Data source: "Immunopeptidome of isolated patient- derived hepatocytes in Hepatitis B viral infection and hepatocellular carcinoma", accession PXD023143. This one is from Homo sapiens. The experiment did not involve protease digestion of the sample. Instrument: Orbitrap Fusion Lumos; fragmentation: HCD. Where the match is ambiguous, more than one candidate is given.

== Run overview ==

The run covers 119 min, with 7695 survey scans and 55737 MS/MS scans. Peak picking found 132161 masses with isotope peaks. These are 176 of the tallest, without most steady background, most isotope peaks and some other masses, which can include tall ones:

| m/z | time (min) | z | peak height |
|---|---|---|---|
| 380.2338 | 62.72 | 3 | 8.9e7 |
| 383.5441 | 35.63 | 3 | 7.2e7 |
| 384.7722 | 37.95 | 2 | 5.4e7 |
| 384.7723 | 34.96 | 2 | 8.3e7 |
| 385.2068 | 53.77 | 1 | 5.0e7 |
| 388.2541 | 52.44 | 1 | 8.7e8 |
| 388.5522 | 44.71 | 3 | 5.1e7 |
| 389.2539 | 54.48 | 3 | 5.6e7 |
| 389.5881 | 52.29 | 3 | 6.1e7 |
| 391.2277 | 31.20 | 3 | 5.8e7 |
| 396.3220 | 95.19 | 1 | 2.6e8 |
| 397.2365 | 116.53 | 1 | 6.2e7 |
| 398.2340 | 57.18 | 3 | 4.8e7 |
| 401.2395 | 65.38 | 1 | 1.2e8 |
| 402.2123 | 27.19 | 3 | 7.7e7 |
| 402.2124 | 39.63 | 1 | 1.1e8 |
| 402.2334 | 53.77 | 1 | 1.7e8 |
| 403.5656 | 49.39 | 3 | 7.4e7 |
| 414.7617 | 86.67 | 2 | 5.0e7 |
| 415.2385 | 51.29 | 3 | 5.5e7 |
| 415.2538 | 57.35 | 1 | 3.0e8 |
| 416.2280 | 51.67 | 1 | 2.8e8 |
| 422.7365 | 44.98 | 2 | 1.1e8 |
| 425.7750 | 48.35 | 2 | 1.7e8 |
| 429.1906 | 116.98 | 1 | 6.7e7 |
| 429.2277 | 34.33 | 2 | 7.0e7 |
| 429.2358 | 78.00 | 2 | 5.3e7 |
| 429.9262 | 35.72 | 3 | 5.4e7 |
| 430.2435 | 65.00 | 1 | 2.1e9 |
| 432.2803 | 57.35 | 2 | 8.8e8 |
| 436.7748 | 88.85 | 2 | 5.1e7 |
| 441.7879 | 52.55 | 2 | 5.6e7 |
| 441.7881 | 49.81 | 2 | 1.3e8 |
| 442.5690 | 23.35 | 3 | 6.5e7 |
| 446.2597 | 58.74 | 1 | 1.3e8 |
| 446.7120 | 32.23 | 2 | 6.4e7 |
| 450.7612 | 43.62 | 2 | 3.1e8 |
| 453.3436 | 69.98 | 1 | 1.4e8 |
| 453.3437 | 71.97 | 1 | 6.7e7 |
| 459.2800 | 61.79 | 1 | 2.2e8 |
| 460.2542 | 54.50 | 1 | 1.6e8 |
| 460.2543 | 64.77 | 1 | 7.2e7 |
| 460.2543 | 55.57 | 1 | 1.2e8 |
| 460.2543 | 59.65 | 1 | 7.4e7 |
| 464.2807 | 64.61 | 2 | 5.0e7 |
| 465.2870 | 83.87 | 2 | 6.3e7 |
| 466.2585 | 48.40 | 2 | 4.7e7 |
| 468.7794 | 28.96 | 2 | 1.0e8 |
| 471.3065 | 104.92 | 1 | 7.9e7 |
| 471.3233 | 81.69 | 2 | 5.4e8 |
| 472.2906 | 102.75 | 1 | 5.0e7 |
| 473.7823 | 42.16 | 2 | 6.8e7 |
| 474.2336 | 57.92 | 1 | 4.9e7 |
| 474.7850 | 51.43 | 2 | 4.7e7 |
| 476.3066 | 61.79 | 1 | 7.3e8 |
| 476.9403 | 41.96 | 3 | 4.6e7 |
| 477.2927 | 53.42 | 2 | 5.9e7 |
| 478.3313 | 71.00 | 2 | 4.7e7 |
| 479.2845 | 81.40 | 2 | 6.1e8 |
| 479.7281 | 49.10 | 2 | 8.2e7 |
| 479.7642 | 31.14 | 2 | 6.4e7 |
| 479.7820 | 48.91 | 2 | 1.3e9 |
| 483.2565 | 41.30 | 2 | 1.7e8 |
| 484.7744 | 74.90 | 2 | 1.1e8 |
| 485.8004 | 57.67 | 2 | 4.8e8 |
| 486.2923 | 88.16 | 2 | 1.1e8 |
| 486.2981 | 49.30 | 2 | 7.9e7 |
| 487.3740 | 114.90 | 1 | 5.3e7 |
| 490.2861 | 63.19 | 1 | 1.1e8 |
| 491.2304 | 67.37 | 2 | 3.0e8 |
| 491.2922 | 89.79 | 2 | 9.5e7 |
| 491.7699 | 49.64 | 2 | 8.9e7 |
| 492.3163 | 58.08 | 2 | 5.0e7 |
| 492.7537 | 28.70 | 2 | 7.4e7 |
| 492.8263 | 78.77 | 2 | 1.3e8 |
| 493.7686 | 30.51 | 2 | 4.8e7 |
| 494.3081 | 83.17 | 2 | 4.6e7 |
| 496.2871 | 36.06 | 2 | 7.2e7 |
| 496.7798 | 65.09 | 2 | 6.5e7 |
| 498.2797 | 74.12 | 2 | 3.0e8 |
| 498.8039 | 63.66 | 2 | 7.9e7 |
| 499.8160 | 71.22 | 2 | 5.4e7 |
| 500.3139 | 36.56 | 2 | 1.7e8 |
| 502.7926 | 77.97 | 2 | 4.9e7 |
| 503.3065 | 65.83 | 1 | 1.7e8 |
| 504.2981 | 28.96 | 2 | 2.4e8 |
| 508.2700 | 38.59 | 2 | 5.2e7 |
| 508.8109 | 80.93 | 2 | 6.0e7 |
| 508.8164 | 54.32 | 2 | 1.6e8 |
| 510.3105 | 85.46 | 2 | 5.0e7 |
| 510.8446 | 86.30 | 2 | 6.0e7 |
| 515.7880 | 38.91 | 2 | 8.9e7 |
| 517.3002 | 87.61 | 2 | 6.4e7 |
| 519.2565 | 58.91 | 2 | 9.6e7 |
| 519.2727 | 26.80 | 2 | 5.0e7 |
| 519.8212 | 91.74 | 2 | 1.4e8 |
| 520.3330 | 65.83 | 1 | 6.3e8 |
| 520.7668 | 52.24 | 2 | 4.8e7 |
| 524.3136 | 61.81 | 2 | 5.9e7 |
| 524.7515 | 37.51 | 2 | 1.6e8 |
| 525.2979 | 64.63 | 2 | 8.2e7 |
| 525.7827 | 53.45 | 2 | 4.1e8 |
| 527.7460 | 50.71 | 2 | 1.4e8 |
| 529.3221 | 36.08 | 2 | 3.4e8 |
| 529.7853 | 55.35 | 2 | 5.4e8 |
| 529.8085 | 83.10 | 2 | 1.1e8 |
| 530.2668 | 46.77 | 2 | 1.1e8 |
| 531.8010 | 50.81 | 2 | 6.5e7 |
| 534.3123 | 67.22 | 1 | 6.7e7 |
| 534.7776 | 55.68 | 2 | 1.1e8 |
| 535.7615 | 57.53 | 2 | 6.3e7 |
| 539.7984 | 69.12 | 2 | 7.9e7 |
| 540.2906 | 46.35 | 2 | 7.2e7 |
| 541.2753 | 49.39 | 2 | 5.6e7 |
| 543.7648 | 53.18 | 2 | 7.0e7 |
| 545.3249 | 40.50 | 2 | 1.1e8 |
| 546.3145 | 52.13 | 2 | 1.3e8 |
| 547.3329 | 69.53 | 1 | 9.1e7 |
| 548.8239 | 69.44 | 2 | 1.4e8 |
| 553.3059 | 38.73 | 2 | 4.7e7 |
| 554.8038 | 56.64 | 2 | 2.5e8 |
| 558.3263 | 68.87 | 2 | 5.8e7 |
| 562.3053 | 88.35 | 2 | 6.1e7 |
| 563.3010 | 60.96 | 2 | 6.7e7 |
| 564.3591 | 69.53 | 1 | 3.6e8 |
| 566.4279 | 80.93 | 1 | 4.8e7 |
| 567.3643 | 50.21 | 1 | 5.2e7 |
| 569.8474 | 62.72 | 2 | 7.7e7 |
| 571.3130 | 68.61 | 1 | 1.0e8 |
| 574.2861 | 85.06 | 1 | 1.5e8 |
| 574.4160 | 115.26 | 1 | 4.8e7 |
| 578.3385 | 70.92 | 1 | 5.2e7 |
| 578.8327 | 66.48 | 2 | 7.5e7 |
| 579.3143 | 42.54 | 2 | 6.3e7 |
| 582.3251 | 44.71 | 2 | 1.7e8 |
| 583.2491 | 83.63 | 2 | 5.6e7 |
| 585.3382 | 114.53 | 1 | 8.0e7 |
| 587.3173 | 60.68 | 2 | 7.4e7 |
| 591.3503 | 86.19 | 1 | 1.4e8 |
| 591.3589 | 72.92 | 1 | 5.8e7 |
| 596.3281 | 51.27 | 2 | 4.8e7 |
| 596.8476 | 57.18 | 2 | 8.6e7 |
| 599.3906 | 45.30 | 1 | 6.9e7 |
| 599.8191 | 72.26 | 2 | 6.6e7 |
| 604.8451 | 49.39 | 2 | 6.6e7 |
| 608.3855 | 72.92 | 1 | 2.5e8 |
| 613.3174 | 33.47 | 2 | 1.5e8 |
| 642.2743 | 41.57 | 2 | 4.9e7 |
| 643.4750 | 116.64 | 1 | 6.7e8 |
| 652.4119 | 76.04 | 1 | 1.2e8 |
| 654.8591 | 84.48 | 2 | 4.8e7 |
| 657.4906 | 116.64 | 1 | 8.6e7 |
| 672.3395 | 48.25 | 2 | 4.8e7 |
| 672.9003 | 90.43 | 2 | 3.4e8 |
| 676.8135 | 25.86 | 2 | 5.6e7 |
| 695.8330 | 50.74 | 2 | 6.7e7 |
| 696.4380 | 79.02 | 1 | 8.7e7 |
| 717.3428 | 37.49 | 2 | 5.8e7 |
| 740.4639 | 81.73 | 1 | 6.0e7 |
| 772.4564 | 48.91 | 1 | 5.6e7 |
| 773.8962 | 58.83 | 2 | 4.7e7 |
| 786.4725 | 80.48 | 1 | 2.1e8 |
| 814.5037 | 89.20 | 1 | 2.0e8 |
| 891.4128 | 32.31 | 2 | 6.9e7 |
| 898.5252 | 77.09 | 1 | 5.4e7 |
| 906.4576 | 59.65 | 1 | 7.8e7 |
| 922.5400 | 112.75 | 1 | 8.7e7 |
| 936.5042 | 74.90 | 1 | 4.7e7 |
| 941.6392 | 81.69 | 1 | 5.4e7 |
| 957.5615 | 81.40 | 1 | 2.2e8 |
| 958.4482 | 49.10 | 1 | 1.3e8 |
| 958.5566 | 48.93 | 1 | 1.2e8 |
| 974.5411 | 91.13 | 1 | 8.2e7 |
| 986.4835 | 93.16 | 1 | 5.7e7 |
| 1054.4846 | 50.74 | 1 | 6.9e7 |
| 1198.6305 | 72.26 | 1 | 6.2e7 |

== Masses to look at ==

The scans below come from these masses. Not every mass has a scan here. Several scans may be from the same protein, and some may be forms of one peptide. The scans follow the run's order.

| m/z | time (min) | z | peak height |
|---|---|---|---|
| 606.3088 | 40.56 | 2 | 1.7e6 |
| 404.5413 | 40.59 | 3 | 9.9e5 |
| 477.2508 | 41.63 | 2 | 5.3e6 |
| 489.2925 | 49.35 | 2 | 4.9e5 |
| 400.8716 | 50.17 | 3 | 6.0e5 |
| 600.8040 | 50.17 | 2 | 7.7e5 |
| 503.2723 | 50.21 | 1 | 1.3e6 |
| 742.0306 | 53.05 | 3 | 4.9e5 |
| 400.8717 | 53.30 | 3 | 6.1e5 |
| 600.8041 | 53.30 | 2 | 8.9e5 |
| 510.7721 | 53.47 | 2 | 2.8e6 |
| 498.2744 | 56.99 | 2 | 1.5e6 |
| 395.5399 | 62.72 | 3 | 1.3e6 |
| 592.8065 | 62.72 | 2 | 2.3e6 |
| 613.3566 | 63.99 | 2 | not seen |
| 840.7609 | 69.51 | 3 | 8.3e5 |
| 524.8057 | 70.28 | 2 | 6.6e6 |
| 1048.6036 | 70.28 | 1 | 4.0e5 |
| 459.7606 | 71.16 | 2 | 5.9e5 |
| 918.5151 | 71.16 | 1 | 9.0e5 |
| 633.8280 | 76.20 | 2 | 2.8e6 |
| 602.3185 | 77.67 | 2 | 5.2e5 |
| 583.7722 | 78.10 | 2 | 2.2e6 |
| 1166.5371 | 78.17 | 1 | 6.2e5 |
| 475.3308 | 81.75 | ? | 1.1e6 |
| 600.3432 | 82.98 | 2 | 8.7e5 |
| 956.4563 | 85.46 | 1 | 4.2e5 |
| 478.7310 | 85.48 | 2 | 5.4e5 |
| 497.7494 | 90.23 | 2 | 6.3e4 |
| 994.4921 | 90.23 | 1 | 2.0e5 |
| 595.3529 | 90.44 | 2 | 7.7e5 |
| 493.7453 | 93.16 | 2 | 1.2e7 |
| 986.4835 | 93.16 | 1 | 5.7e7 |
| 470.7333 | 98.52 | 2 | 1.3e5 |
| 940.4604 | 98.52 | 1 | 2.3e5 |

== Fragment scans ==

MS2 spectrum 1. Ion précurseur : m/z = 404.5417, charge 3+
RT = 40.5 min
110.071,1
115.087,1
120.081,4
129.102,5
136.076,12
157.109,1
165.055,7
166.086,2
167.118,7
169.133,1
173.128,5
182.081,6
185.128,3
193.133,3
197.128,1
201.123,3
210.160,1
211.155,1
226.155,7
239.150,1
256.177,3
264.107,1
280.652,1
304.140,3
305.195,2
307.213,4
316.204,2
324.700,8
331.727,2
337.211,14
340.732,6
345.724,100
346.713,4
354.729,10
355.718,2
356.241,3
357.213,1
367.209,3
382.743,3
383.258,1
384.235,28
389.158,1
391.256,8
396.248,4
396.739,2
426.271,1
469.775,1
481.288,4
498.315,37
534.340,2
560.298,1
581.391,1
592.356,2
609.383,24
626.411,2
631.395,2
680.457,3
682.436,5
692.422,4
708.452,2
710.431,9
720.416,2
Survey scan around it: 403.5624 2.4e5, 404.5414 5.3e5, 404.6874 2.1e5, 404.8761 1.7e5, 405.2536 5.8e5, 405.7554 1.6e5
Possible peptides:
#1 RM[Oxidation]KQVEELY [probable, 90%]
Protein: Spectrin alpha chain, non-erythrocytic 1 (SPTAN1, Q13813)
Ions assigned:
136.076	Imm-Y
182.081	y1
280.652	b4 2+
304.140	b2
560.298	b4

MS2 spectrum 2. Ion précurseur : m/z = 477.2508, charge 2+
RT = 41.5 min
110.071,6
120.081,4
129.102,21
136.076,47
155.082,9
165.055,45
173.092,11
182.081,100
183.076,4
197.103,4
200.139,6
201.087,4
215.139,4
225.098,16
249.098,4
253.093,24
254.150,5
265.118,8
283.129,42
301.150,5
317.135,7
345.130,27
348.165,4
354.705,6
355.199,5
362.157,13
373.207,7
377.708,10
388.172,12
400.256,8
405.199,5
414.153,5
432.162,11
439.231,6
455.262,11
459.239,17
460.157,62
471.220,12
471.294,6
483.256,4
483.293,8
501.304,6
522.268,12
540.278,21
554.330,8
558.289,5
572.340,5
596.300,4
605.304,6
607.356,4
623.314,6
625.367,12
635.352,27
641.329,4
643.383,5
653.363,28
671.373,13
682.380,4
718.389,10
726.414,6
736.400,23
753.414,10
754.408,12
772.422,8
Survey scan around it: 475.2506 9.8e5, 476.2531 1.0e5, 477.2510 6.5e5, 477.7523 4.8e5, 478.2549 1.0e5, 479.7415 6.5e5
Possible peptides:
#1 EAAKGTLTY [secure, 99%]
Protein: Serine/threonine-protein kinase Sgk1 (SGK1, O00141)
Ions assigned:
136.076	Imm-Y
173.092	a2
182.081	y1
183.076	b2-H2O
200.139	int(AK)
201.087	b2
215.139	int(TL)
265.118	y2-H2O
283.129	y2
373.207	int(GTLT)
377.708	b8-H2O 2+
400.256	int(KGTL)
439.231	b5-H2O
540.278	b6-H2O
558.289	b6
653.363	b7-H2O
671.373	b7
682.380	y6
753.414	y7
754.408	b8-H2O
772.422	b8

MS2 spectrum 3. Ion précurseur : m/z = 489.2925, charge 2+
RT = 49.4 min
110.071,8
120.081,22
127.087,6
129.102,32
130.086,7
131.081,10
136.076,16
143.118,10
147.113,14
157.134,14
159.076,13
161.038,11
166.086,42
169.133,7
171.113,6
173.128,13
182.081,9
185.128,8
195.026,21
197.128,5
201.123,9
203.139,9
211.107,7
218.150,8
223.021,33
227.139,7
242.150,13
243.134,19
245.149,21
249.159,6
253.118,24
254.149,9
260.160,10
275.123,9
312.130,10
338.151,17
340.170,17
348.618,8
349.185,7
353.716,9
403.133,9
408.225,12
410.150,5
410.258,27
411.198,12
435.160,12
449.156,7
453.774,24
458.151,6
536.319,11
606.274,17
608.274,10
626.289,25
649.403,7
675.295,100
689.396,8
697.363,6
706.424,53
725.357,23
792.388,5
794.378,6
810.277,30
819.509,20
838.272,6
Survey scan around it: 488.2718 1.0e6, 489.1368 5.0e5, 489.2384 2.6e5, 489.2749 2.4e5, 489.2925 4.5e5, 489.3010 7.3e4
Possible peptides:
#1 ASLGLKFNK [secure, 99%]
Protein: Serine/threonine-protein phosphatase PGAM5, mitochondrial (PGAM5, Q96HS1)
Ions assigned:
120.081	Imm-F
129.102	y1-H2O
130.086	y1-NH3
131.081	a2
147.113	y1
159.076	b2
254.149	b3-H2O
353.716	y6 2+
408.225	y3
410.258	y7 2+
453.774	y8 2+
536.319	y4
649.403	y5
689.396	y6-NH3
706.424	y6
819.509	y7
Further peaks fit a co-eluting peptide: SSHVTNVSF, charge 2, m/z 489.24; its peaks: y1 166.086, y2 253.118, b3 312.130, b4 411.198, b6 626.289, b7 725.357

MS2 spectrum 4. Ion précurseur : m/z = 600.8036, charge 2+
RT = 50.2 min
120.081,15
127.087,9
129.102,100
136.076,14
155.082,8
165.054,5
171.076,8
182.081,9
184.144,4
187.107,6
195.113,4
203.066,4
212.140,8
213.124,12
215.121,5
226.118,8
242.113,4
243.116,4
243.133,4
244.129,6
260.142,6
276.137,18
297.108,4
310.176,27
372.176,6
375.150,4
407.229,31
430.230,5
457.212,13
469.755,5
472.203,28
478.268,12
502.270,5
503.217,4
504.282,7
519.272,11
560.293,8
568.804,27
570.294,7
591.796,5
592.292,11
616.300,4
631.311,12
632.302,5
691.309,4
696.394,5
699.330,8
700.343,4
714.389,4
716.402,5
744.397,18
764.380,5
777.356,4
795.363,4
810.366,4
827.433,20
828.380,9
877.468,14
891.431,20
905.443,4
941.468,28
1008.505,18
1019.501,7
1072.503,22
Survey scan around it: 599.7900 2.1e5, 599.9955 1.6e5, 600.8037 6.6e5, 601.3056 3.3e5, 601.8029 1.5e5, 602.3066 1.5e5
Possible peptides:
#1 KMLEEIM[Oxidation]KY [secure, 99%]
Protein: Fibrinogen gamma chain (FGG, P02679)
Ions assigned:
136.076	Imm-Y
182.081	y1
243.116	b2-NH3
260.142	b2
310.176	y2
372.176	int(LEE)
457.212	y3
502.270	b4
503.217	int(MLEE)
568.804	precursor-CH4SO 2+
570.294	y4
591.796	precursor-H2O 2+
592.292	precursor-NH3 2+
631.311	b5
716.402	a6
744.397	b6
764.380	y6-CH4SO
810.366	y6-H2O
827.433	b7-CH4SO
828.380	y6
877.468	y7-CH4SO
891.431	b7
941.468	y7
1008.505	y8-CH4SO
1072.503	y8

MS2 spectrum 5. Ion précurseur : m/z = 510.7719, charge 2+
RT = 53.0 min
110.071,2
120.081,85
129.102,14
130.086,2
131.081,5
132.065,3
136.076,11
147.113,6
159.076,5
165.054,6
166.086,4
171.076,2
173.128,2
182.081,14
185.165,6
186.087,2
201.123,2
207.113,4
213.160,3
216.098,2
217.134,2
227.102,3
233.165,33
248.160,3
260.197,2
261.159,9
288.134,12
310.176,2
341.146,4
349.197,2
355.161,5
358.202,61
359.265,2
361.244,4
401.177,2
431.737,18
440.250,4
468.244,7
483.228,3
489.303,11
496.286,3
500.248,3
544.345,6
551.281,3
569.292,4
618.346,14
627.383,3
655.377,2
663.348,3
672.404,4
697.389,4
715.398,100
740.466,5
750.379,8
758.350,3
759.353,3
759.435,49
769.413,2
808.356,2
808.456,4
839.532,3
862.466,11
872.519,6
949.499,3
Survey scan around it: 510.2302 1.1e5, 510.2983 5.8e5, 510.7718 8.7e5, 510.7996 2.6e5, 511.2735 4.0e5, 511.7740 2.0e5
Possible peptides:
#1 ASFPEGALTK [secure, 99%]
Protein: Ankyrin-3 (ANK3, Q12955)
Ions assigned:
120.081	Imm-F
129.102	y1-H2O
130.086	y1-NH3
131.081	a2
147.113	y1
159.076	b2
227.102	int(PE)
248.160	y2
288.134	b3-H2O
349.197	y7-H2O 2+
355.161	int(PEGA)
358.202	y7 2+
361.244	y3
431.737	y8 2+
468.244	int(PEGAL)
489.303	y5
569.292	int(PEGALT)
618.346	y6
697.389	y7-H2O
715.398	y7
862.466	y8
949.499	y9

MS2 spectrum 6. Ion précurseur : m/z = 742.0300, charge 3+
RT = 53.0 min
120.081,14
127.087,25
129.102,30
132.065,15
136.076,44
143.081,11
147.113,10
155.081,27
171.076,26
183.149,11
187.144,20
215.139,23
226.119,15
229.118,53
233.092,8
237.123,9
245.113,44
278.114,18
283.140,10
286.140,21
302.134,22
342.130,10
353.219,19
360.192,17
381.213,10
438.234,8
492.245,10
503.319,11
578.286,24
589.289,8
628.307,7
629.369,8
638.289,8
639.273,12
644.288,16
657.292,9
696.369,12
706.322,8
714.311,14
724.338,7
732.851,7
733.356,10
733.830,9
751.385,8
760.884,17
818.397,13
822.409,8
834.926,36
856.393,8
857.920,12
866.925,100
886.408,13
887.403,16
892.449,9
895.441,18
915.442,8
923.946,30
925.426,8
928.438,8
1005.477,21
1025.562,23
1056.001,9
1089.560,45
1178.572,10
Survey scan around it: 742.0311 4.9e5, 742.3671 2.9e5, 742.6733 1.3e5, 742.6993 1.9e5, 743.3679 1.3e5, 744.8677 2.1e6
Possible peptides:
#1 LTYNPDESSKPNM[Oxidation]IDAATLK [secure, 99%]
Protein: Fibrinogen gamma chain (FGG, P02679)
Ions assigned:
129.102	y1-H2O
136.076	Imm-Y
147.113	y1
187.144	a2
215.139	b2
342.130	int(PDE)
360.192	b3-H2O
492.245	b4
503.319	y5
644.288	int(PDESSK)
696.369	y13 2+
760.884	y14 2+
818.397	y15 2+
834.926	y16-CH4SO 2+
857.920	y16-H2O 2+
866.925	y16 2+
923.946	y17 2+
1005.477	y18 2+
1025.562	y10-CH4SO
1056.001	y19 2+
1089.560	y10

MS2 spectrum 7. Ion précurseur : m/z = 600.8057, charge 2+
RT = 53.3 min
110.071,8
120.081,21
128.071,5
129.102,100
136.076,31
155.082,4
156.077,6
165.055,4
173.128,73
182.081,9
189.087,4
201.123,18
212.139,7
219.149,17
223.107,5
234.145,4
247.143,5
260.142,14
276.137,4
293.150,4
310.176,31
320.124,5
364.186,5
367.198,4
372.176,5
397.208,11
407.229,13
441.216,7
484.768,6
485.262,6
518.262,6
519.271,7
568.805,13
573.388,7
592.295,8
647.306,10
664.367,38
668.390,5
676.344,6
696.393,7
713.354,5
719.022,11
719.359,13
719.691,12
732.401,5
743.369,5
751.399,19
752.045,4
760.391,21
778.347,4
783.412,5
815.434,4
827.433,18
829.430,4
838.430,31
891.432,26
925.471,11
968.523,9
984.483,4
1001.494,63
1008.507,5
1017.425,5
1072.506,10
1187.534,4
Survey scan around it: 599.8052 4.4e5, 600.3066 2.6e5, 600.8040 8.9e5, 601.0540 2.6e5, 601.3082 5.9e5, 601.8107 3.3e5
Same precursor as scan 4, but 3 min later. A modification may sit on another residue here, which would move the fragments between the two sites. Shared peaks include that scan's b7, y1, y2 and y8.
Possible peptides:
#1 KM[Oxidation]LEEIMKY [secure, 99%]
Protein: Fibrinogen gamma chain (FGG, P02679)
Ions assigned:
136.076	Imm-Y
182.081	y1
212.139	b2-CH4SO
276.137	b2
293.150	y2-NH3
310.176	y2
372.176	int(LEE)
441.216	y3
485.262	int(LEEI)
518.262	b4
568.805	precursor-CH4SO 2+
592.295	precursor-NH3 2+
647.306	b5
696.393	b6-CH4SO
732.401	a6
743.369	b6-NH3
760.391	b6
827.433	b7-CH4SO
891.432	b7
925.471	y7
1008.507	y8-CH4SO
1072.506	y8

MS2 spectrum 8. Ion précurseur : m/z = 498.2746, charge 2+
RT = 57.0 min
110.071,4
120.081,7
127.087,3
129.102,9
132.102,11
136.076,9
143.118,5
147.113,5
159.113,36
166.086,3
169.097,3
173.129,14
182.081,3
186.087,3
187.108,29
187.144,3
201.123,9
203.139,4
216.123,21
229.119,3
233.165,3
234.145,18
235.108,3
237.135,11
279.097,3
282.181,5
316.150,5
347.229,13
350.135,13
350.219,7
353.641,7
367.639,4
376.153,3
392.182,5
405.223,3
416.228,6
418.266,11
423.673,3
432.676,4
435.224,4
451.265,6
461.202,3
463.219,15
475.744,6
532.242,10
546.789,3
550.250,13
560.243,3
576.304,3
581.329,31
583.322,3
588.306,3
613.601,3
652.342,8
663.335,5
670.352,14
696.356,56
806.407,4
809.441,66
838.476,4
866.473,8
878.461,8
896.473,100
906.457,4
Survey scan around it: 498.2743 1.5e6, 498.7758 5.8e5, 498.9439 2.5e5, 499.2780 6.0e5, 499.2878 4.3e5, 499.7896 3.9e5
Possible peptides:
#1 VSLDYAISK [secure, 99%]
Protein: Zinc finger protein 783 (ZNF783, Q6ZMS7) (or a close relative)
Ions assigned:
129.102	y1-H2O
136.076	Imm-Y
147.113	y1
159.113	a2
169.097	b2-H2O
187.108	b2
201.123	y4-NH3 2+
229.119	int(LD)
234.145	y2
235.108	int(YA)
279.097	int(DY)
282.181	b3-H2O
316.150	int(SLD)
347.229	y3
350.135	int(DYA)
392.182	int(LDY)
405.223	y7 2+
418.266	y4
435.224	int(YAIS)
463.219	int(LDYA)
581.329	y5
696.356	y6
809.441	y7
878.461	y8-H2O
896.473	y8

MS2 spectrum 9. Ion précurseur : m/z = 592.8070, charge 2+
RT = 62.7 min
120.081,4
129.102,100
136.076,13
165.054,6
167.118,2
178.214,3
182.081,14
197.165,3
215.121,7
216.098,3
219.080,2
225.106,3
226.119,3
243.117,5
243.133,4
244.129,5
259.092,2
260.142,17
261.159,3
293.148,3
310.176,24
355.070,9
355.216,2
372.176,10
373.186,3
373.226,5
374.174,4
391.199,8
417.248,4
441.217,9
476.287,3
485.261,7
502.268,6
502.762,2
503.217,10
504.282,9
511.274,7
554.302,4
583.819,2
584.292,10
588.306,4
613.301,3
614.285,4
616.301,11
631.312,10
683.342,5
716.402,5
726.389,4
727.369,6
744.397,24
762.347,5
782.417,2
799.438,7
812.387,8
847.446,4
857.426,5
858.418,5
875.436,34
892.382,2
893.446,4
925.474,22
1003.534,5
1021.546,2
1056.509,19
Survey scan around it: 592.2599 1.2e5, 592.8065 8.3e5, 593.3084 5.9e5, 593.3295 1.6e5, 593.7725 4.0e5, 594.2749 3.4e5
Compared with scan 4, this peptide measures about 15.99 Da lighter. Recurring here: scan 4's b2, b4, b5, b6, y1 and y2. Moved by the same mass: scan 4's b7 to 875.436, y3 to 441.217, y4 to 554.302, y6 to 812.387, y7 to 925.474.
Possible peptides:
#1 KMLEEIMKY [secure, 99%]
Protein: Fibrinogen gamma chain (FGG, P02679)
Ions assigned:
136.076	Imm-Y
182.081	y1
243.117	b2-NH3
243.133	int(LE)
259.092	int(EE)
260.142	b2
293.148	y2-NH3
310.176	y2
355.216	b3-H2O
372.176	int(LEE)
373.226	b3
374.174	int(MLE)
441.217	y3
485.261	int(LEEI)
502.268	b4
503.217	int(MLEE)
554.302	y4
584.292	precursor-NH3 2+
613.301	b5-H2O
614.285	b5-NH3
631.312	b5
683.342	y5
716.402	a6
726.389	b6-H2O
727.369	b6-NH3
744.397	b6
812.387	y6
847.446	a7
857.426	b7-H2O
875.436	b7
925.474	y7
1003.534	b8
1056.509	y8

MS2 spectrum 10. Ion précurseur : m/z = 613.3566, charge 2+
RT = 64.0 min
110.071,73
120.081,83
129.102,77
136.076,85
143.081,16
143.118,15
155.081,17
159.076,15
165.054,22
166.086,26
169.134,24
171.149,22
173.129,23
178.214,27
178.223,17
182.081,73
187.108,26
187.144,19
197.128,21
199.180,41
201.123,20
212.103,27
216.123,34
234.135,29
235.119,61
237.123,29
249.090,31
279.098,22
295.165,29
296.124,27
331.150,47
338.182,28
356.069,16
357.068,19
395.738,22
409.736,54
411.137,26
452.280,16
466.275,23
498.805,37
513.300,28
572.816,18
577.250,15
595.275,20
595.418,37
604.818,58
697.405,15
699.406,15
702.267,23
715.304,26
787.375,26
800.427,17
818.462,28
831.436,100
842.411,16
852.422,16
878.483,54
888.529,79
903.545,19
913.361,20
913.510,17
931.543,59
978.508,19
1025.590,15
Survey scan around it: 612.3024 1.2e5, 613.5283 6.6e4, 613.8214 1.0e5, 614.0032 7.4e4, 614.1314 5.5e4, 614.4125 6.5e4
Possible peptides:
#1 SLHPRNLILY [secure, 99%]
Protein: Fibrinogen gamma chain (FGG, P02679)
Ions assigned:
110.071	Imm-H
136.076	Imm-Y
173.129	a2
182.081	y1
201.123	b2
295.165	y2
338.182	b3
409.736	b7 2+
466.275	b8 2+
513.300	y8 2+
818.462	b7
888.529	y7
903.545	a8
931.543	b8
1025.590	y8

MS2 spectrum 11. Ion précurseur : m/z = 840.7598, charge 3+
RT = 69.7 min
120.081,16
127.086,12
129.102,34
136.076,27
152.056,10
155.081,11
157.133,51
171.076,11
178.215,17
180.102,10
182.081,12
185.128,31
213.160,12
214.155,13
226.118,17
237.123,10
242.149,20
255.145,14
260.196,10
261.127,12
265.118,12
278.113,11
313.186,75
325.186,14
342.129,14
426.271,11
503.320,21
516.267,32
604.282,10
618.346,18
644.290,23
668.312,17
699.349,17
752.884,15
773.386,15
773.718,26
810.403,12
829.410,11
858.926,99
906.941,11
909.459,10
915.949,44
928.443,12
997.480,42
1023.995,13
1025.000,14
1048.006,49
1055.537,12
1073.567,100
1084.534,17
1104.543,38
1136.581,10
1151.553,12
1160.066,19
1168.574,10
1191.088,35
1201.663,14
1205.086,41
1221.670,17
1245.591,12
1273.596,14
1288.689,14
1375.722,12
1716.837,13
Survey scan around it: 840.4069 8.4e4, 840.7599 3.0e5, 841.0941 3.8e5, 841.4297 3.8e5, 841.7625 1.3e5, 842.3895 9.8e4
Possible peptides:
#1 AIQLTYNPDESSKPNMIDAATLK [secure, 99%]
Protein: Fibrinogen gamma chain (FGG, P02679)
Ions assigned:
129.102	y1-H2O
136.076	Imm-Y
157.133	a2
185.128	b2
214.155	int(IQ-CO)
237.123	int(TY-CO)
242.149	int(IQ)
260.196	y2
265.118	int(TY)
278.113	int(YN)
313.186	b3
342.129	int(PDE)
426.271	b4
503.320	y5
618.346	y6
644.290	int(PDESSK)
752.884	y14 2+
810.403	y15 2+
858.926	y16 2+
906.941	y17-H2O 2+
915.949	y17 2+
997.480	y18 2+
1048.006	y19 2+
1073.567	y10
1104.543	y20 2+
1160.066	y21-NH3 2+
1168.574	y21 2+
1201.663	y11
1288.689	y12
1375.722	y13
1716.837	y16

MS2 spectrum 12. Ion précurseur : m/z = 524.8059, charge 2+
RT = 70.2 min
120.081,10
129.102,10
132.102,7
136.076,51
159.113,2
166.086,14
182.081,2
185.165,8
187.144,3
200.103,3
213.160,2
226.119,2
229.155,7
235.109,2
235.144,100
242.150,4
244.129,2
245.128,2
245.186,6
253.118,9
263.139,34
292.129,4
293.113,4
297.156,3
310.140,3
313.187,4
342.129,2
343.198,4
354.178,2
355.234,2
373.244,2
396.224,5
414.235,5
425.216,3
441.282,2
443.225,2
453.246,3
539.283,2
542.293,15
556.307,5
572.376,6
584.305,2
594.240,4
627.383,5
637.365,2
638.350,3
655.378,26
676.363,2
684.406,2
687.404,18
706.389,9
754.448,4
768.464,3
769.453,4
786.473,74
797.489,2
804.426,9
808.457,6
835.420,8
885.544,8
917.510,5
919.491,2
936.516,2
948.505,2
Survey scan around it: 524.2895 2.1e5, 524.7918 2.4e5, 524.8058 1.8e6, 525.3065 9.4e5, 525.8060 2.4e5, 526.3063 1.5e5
Possible peptides:
#1 YVVDKAQLL [secure, 99%]
Protein: Sulfotransferase 2A1 (SULT2A1, Q06520)
Ions assigned:
132.102	y1
136.076	Imm-Y
200.103	int(AQ)
235.144	a2
242.150	int(QL)
244.129	int(DK)
245.128	b2-H2O
245.186	y2
263.139	b2
313.187	int(AQL)
343.198	int(VDK)
355.234	y3-H2O
373.244	y3
414.235	int(VDKA)
441.282	int(KAQL)
443.225	int(DKAQ)
572.376	y5
676.363	b6
687.404	y6
768.464	y7-H2O
769.453	y7-NH3
786.473	y7
804.426	b7
885.544	y8
917.510	b8

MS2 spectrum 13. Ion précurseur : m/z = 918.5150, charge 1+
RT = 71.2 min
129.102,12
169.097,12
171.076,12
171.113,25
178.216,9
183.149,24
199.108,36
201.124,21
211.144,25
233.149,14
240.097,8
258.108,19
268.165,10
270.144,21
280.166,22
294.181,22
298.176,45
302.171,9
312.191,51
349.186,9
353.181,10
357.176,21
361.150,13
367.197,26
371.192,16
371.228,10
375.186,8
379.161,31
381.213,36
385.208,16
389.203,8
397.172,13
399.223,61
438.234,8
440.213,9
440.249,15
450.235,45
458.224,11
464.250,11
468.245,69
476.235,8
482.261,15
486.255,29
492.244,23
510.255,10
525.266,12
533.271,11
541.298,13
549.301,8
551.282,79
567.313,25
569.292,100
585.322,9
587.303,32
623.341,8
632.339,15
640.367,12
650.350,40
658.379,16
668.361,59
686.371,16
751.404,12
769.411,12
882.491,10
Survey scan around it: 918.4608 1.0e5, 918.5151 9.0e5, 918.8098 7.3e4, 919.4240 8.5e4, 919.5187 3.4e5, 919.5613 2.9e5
Possible peptides:
#1 TPLSSTVTL [secure, 99%]
Protein: Proliferating cell nuclear antigen (PCNA, P12004)
Ions assigned:
171.113	a2
199.108	b2
233.149	y2
280.166	int(PLS-H2O)
298.176	int(PLS)
302.171	int(TVT)
312.191	b3
371.228	a4
375.186	int(SSTV)
381.213	b4-H2O
385.208	int(PLSS)
389.203	int(LSST)
399.223	b4
468.245	b5-H2O
486.255	b5
569.292	b6-H2O
585.322	int(PLSSTV)
587.303	b6
658.379	a7
668.361	b7-H2O
686.371	b7
769.411	b8-H2O

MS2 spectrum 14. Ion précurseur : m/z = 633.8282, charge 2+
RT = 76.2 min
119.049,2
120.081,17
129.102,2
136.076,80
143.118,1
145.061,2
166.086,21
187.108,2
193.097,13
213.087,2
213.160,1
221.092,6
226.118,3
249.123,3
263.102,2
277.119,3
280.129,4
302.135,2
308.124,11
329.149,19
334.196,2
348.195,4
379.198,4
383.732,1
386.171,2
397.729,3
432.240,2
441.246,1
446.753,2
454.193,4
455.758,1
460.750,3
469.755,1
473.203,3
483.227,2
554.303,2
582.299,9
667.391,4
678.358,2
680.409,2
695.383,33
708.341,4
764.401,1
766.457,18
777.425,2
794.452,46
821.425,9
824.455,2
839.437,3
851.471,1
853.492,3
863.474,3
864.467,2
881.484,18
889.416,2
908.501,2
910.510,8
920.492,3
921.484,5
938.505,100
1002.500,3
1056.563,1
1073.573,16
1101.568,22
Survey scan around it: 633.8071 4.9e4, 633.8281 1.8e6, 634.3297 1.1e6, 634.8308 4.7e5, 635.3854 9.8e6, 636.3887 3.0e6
Possible peptides:
#1 NPRDVLVSGYF [secure, 99%]
Protein: Sulfotransferase 2A1 (SULT2A1, Q06520)
Ions assigned:
120.081	Imm-F
136.076	Imm-Y
145.061	int(SG)
166.086	y1
187.108	int(VS)
193.097	int(GY-CO)
213.160	int(VL)
221.092	int(GY)
308.124	int(SGY)
329.149	y2
348.195	b6 2+
386.171	y3
397.729	b7 2+
432.240	b8-H2O 2+
441.246	b8 2+
460.750	b9-H2O 2+
469.755	b9 2+
473.203	y4
483.227	b4
554.303	a5
582.299	b5
667.391	a6
678.358	b6-NH3
680.409	int(PRDVLV)
695.383	b6
766.457	a7
777.425	b7-NH3
794.452	b7
853.492	a8
863.474	b8-H2O
881.484	b8
910.510	a9
920.492	b9-H2O
921.484	b9-NH3
938.505	b9
1073.573	a10
1101.568	b10

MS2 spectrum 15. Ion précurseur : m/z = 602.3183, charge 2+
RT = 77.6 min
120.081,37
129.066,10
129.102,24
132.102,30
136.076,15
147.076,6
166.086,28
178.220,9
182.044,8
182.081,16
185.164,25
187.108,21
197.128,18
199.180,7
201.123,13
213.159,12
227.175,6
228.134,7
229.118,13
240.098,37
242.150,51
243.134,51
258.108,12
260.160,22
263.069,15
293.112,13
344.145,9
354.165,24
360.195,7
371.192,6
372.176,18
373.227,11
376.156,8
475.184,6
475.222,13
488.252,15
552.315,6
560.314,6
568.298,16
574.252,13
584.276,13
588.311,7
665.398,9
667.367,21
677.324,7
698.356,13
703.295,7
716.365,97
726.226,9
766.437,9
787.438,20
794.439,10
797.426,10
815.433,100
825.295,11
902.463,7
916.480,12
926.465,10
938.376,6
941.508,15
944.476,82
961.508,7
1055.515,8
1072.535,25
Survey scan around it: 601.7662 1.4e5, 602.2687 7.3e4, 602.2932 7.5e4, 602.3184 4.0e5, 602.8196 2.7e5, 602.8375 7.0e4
Possible peptides:
#1 KLMDLDVEQL [secure, 99%]
Protein: Proliferating cell nuclear antigen (PCNA, P12004)
Ions assigned:
132.102	y1
201.123	int(DL-CO)
229.118	int(DL)
240.098	int(EQ-H2O)
242.150	y2-H2O
243.134	y2-NH3
258.108	int(EQ)
260.160	y2
344.145	int(DLD)
371.192	y3-H2O
372.176	y3-NH3
373.227	b3
475.184	int(MDLD)
488.252	b4
698.356	b6-H2O
716.365	b6
787.438	a7
797.426	b7-H2O
815.433	b7
916.480	a8
926.465	b8-H2O
944.476	b8
1055.515	b9-NH3
1072.535	b9

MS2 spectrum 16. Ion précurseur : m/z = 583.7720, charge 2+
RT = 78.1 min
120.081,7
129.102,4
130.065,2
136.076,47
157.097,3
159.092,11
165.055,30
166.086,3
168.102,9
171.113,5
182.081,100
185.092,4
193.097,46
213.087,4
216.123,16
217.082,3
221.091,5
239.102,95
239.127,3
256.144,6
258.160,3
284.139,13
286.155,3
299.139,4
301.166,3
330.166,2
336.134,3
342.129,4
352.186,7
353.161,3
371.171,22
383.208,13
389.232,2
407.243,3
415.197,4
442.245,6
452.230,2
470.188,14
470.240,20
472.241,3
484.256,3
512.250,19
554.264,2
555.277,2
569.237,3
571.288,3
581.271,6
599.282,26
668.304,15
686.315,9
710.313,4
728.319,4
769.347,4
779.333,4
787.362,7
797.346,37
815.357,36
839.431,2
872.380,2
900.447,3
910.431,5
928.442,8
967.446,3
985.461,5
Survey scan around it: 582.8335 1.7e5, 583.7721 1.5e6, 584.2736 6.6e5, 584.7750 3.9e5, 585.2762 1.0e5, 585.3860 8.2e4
Possible peptides:
#1 SPWVESEIGY [secure, 99%]
Protein: Sulfotransferase 2A1 (SULT2A1, Q06520)
Ions assigned:
136.076	Imm-Y
157.097	a2
159.092	Imm-W
171.113	int(IG)
182.081	y1
185.092	b2
217.082	int(ES)
221.091	y2-H2O
239.102	y2
256.144	int(PW-CO)
258.160	int(WV-CO)
284.139	int(PW)
286.155	int(WV)
330.166	int(SEI)
352.186	y3
353.161	b3-H2O
371.171	b3
383.208	int(PWV)
415.197	int(WVE)
442.245	a4
452.230	b4-H2O
470.240	b4
512.250	int(PWVE)
571.288	a5
581.271	b5-H2O
599.282	b5
668.304	b6-H2O
686.315	b6
787.362	a7
797.346	b7-H2O
815.357	b7
900.447	a8
910.431	b8-H2O
928.442	b8
967.446	b9-H2O
985.461	b9

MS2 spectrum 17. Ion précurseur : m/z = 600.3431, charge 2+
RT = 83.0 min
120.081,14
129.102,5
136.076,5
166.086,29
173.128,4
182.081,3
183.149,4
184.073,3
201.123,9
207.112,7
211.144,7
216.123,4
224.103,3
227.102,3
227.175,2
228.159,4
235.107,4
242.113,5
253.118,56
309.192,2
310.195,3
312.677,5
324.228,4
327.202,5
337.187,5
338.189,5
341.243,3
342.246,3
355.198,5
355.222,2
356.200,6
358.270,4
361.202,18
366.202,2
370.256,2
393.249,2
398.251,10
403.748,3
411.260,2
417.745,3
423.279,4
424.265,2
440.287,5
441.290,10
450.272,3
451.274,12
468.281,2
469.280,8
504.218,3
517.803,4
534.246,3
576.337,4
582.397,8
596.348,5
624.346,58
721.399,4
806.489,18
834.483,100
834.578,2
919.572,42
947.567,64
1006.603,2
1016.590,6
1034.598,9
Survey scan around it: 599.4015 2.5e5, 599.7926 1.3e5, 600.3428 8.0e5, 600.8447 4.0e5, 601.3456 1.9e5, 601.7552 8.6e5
Possible peptides:
#1 RQLPEPLISF [secure, 99%]
Protein: Rho GTPase-activating protein 45 (ARHGAP45, Q92619)
Ions assigned:
120.081	Imm-F
166.086	y1
173.128	int(IS-CO)
183.149	int(LP-CO)
201.123	int(IS)
211.144	int(LP)
227.102	int(PE)
227.175	int(LI)
235.107	y2-H2O
253.118	y2
312.677	b5 2+
324.228	int(PLI)
361.202	b6 2+
366.202	y3
370.256	a3
398.251	b3
411.260	int(PLIS)
417.745	b7 2+
517.803	b9 2+
576.337	y5
596.348	a5
624.346	b5
721.399	b6
806.489	a7
834.483	b7
919.572	a8
947.567	b8
1006.603	a9
1016.590	b9-H2O
1034.598	b9

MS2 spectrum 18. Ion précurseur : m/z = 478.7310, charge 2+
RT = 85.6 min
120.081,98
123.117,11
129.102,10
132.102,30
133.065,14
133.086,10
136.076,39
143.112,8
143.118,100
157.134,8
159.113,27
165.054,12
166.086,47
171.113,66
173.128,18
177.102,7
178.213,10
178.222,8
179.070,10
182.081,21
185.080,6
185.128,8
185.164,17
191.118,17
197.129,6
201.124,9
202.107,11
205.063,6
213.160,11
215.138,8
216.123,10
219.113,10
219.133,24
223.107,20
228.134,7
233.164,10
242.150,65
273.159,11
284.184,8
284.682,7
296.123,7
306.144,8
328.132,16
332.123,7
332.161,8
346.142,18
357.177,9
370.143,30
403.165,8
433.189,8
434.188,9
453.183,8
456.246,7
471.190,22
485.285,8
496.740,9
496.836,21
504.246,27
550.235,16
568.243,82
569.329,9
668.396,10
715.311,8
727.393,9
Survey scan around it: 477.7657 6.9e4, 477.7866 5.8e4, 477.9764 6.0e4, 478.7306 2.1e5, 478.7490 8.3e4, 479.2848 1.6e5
Possible peptides:
#1 GIAFPTM[Oxidation]GF [secure, 99%]
Protein: Sulfotransferase 2A1 (SULT2A1, Q06520)
Ions assigned:
120.081	Imm-F
143.118	a2
157.134	int(IA-CO)
166.086	y1
171.113	b2
185.128	int(IA)
191.118	int(AF-CO)
205.063	int(M[Oxidation]G)
219.113	int(AF)
223.107	y2
242.150	b3
306.144	y3-CH4SO
328.132	int(PTM[Oxidation]-H2O)
346.142	int(PTM[Oxidation])
370.143	y3
403.165	int(PTM[Oxidation]G)
453.183	y4-H2O
471.190	y4
504.246	y5-CH4SO
550.235	y5-H2O
568.243	y5
715.311	y6

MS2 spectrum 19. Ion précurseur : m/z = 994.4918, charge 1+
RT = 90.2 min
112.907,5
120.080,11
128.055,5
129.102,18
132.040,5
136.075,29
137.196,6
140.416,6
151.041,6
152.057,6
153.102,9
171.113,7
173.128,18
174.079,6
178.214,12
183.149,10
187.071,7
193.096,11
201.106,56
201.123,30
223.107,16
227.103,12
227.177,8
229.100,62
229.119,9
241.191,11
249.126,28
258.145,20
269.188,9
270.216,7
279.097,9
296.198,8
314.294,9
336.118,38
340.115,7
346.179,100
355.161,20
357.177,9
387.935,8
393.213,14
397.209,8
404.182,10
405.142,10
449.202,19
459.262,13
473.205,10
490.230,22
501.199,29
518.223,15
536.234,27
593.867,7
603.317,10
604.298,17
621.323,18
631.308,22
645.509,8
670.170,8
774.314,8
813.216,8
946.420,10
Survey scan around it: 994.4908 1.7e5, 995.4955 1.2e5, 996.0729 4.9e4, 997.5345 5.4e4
Possible peptides:
#1 SLGYDLPMV [secure, 99%]
Protein: Spectrin alpha chain, non-erythrocytic 1 (SPTAN1, Q13813)
Ions assigned:
136.075	Imm-Y
173.128	a2
201.123	b2
249.126	y2
258.145	b3
336.118	int(GYD)
346.179	y3
449.202	int(LGYD)
459.262	y4
518.223	b5-H2O
536.234	b5
631.308	b6-H2O

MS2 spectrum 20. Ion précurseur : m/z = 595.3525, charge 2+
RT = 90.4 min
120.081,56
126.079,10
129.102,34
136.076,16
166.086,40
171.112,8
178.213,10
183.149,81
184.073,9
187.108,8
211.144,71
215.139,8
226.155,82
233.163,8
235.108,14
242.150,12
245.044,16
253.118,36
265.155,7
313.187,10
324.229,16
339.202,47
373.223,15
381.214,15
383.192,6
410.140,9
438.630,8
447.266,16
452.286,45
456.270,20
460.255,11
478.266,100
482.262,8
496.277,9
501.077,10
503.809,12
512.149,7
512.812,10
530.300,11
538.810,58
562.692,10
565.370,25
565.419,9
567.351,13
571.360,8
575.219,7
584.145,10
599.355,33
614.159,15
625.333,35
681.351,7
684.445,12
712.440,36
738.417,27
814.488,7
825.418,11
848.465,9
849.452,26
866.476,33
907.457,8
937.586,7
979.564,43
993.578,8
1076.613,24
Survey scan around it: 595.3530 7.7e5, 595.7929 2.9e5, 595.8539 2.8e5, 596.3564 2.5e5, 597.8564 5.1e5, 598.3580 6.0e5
Possible peptides:
#1 LPIQLFPKSF [secure, 99%]
Protein: Sulfotransferase 2A1 (SULT2A1, Q06520)
Ions assigned:
120.081	Imm-F
166.086	y1
183.149	a2
211.144	b2
226.155	int(PK)
235.108	y2-H2O
242.150	int(IQ)
253.118	y2
313.187	int(PKS)
324.229	b3
339.202	int(PIQ)
373.223	int(FPK)
381.214	y3
452.286	b4
460.255	y4-H2O
478.266	y4
503.809	b9-H2O 2+
512.812	b9 2+
530.300	y9-NH3 2+
538.810	y9 2+
565.370	b5
599.355	int(PIQLF)
625.333	y5
684.445	a6
712.440	b6
738.417	y6
848.465	y7-H2O
849.452	y7-NH3
866.476	y7
937.586	b8
979.564	y8
1076.613	y9

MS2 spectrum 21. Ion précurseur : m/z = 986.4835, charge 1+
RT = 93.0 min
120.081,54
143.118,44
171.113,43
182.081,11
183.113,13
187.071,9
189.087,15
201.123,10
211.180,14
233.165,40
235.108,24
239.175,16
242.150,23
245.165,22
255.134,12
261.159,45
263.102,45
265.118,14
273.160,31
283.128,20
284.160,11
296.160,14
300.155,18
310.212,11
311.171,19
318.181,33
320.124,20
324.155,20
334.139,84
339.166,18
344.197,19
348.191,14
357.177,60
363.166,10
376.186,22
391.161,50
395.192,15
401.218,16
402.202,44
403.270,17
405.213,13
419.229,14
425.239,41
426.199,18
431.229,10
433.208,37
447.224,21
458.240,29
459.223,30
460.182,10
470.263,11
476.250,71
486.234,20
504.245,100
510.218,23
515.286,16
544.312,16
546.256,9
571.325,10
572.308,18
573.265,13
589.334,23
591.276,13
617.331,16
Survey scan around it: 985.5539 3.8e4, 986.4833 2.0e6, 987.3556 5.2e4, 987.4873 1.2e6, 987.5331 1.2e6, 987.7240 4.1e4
Possible peptides:
#1 GIADFLSTY [secure, 99%]
Protein: Fibrinogen gamma chain (FGG, P02679)
Ions assigned:
120.081	Imm-F
143.118	a2
171.113	b2
182.081	y1
242.150	b3
265.118	y2-H2O
283.128	y2
300.155	int(IAD)
334.139	int(ADF)
339.166	b4-H2O
348.191	int(FLS)
357.177	b4
376.186	int(DFL)
447.224	int(IADF)
476.250	a5
486.234	b5-H2O
504.245	b5
589.334	a6
617.331	b6

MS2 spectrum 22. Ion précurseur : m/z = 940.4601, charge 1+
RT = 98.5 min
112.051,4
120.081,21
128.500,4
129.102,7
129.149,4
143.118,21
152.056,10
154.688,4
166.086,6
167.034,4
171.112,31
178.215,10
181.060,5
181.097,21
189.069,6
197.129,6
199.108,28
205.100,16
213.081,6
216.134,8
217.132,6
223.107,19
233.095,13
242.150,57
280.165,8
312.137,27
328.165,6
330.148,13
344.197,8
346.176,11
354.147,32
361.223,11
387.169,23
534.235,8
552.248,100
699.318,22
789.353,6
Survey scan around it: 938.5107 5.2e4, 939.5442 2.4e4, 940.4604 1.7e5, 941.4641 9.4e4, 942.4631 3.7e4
Relative to scan 18, the neutral mass is about 15.99 Da lighter. The peaks in common include scan 18's b2, b3, y1 and y2. Moved by the same mass: scan 18's y3 to 354.147, y5 to 552.248, y6 to 699.318.
Possible peptides:
#1 GIAFPTMGF [secure, 99%]
Protein: Sulfotransferase 2A1 (SULT2A1, Q06520)
Ions assigned:
120.081	Imm-F
143.118	a2
166.086	y1
171.112	b2
181.097	int(PT-H2O)
189.069	int(MG)
199.108	int(PT)
205.100	int(TM-CO)
223.107	y2
233.095	int(TM)
242.150	b3
312.137	int(PTM-H2O)
328.165	int(FPT-H2O)
330.148	int(PTM)
346.176	int(FPT)
354.147	y3
387.169	int(PTMG)
534.235	y5-H2O
552.248	y5
699.318	y6

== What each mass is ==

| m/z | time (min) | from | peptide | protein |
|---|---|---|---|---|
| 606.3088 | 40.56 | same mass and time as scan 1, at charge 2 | RM[Oxidation]KQVEELY | SPTAN1 |
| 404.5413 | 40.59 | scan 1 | RM[Oxidation]KQVEELY | SPTAN1 |
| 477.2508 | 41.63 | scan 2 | EAAKGTLTY | SGK1 |
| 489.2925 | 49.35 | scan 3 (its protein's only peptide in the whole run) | ASLGLKFNK | PGAM5 (rests on one peptide) |
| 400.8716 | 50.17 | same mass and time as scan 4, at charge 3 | KMLEEIM[Oxidation]KY | FGG |
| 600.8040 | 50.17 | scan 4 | KMLEEIM[Oxidation]KY | FGG |
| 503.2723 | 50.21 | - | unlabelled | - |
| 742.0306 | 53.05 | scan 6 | LTYNPDESSKPNM[Oxidation]IDAATLK | FGG |
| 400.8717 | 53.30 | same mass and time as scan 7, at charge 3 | KM[Oxidation]LEEIMKY | FGG |
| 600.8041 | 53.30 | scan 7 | KM[Oxidation]LEEIMKY | FGG |
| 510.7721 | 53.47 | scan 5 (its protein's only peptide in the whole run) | ASFPEGALTK | ANK3 (rests on one peptide) |
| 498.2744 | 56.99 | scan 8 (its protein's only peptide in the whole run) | VSLDYAISK | ZNF783 (or a close relative) (rests on one peptide) |
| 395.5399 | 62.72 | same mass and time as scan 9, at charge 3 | KMLEEIMKY | FGG |
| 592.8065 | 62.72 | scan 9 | KMLEEIMKY | FGG |
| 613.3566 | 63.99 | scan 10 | SLHPRNLILY | FGG |
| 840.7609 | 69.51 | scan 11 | AIQLTYNPDESSKPNMIDAATLK | FGG |
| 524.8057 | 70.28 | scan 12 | YVVDKAQLL | SULT2A1 |
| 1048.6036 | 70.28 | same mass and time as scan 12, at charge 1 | YVVDKAQLL | SULT2A1 |
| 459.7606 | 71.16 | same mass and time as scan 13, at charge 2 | TPLSSTVTL | PCNA |
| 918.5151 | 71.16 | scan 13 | TPLSSTVTL | PCNA |
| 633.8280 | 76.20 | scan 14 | NPRDVLVSGYF | SULT2A1 |
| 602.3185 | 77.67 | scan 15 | KLMDLDVEQL | PCNA |
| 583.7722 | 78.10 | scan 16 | SPWVESEIGY | SULT2A1 |
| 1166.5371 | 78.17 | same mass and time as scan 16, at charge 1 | SPWVESEIGY | SULT2A1 |
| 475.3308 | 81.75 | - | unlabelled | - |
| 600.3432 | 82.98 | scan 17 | RQLPEPLISF | ARHGAP45 |
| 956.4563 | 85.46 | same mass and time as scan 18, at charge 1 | GIAFPTM[Oxidation]GF | SULT2A1 |
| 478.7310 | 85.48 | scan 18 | GIAFPTM[Oxidation]GF | SULT2A1 |
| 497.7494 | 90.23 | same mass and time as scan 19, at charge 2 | SLGYDLPMV | SPTAN1 |
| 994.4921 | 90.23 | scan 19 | SLGYDLPMV | SPTAN1 |
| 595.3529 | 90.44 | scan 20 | LPIQLFPKSF | SULT2A1 |
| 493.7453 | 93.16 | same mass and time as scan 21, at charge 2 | GIADFLSTY | FGG |
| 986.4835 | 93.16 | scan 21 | GIADFLSTY | FGG |
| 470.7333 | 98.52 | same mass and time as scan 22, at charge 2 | GIAFPTMGF | SULT2A1 |
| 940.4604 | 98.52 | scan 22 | GIAFPTMGF | SULT2A1 |

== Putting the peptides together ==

- Scans 1 and 19: 2 peptides of Spectrin alpha chain, non-erythrocytic 1 (SPTAN1, Q13813). These scans cover residues 1065-1073 and 2354-2362 of its 2472 residues.
- Scans 4, 6, 7, 9, 10, 11 and 21: 5 peptides of Fibrinogen gamma chain (FGG, P02679). These scans cover residues 4-13, 50-58, 89-111 and 114-122 of its 453 residues.
- Scans 12, 14, 16, 18, 20 and 22: 5 peptides of Sulfotransferase 2A1 (SULT2A1, Q06520). These scans cover residues 10-18, 75-84, 100-109, 122-132 and 238-246 of its 285 residues.
- Scans 13 and 15: 2 peptides of Proliferating cell nuclear antigen (PCNA, P12004). These scans cover residues 117-126 and 219-227 of its 261 residues.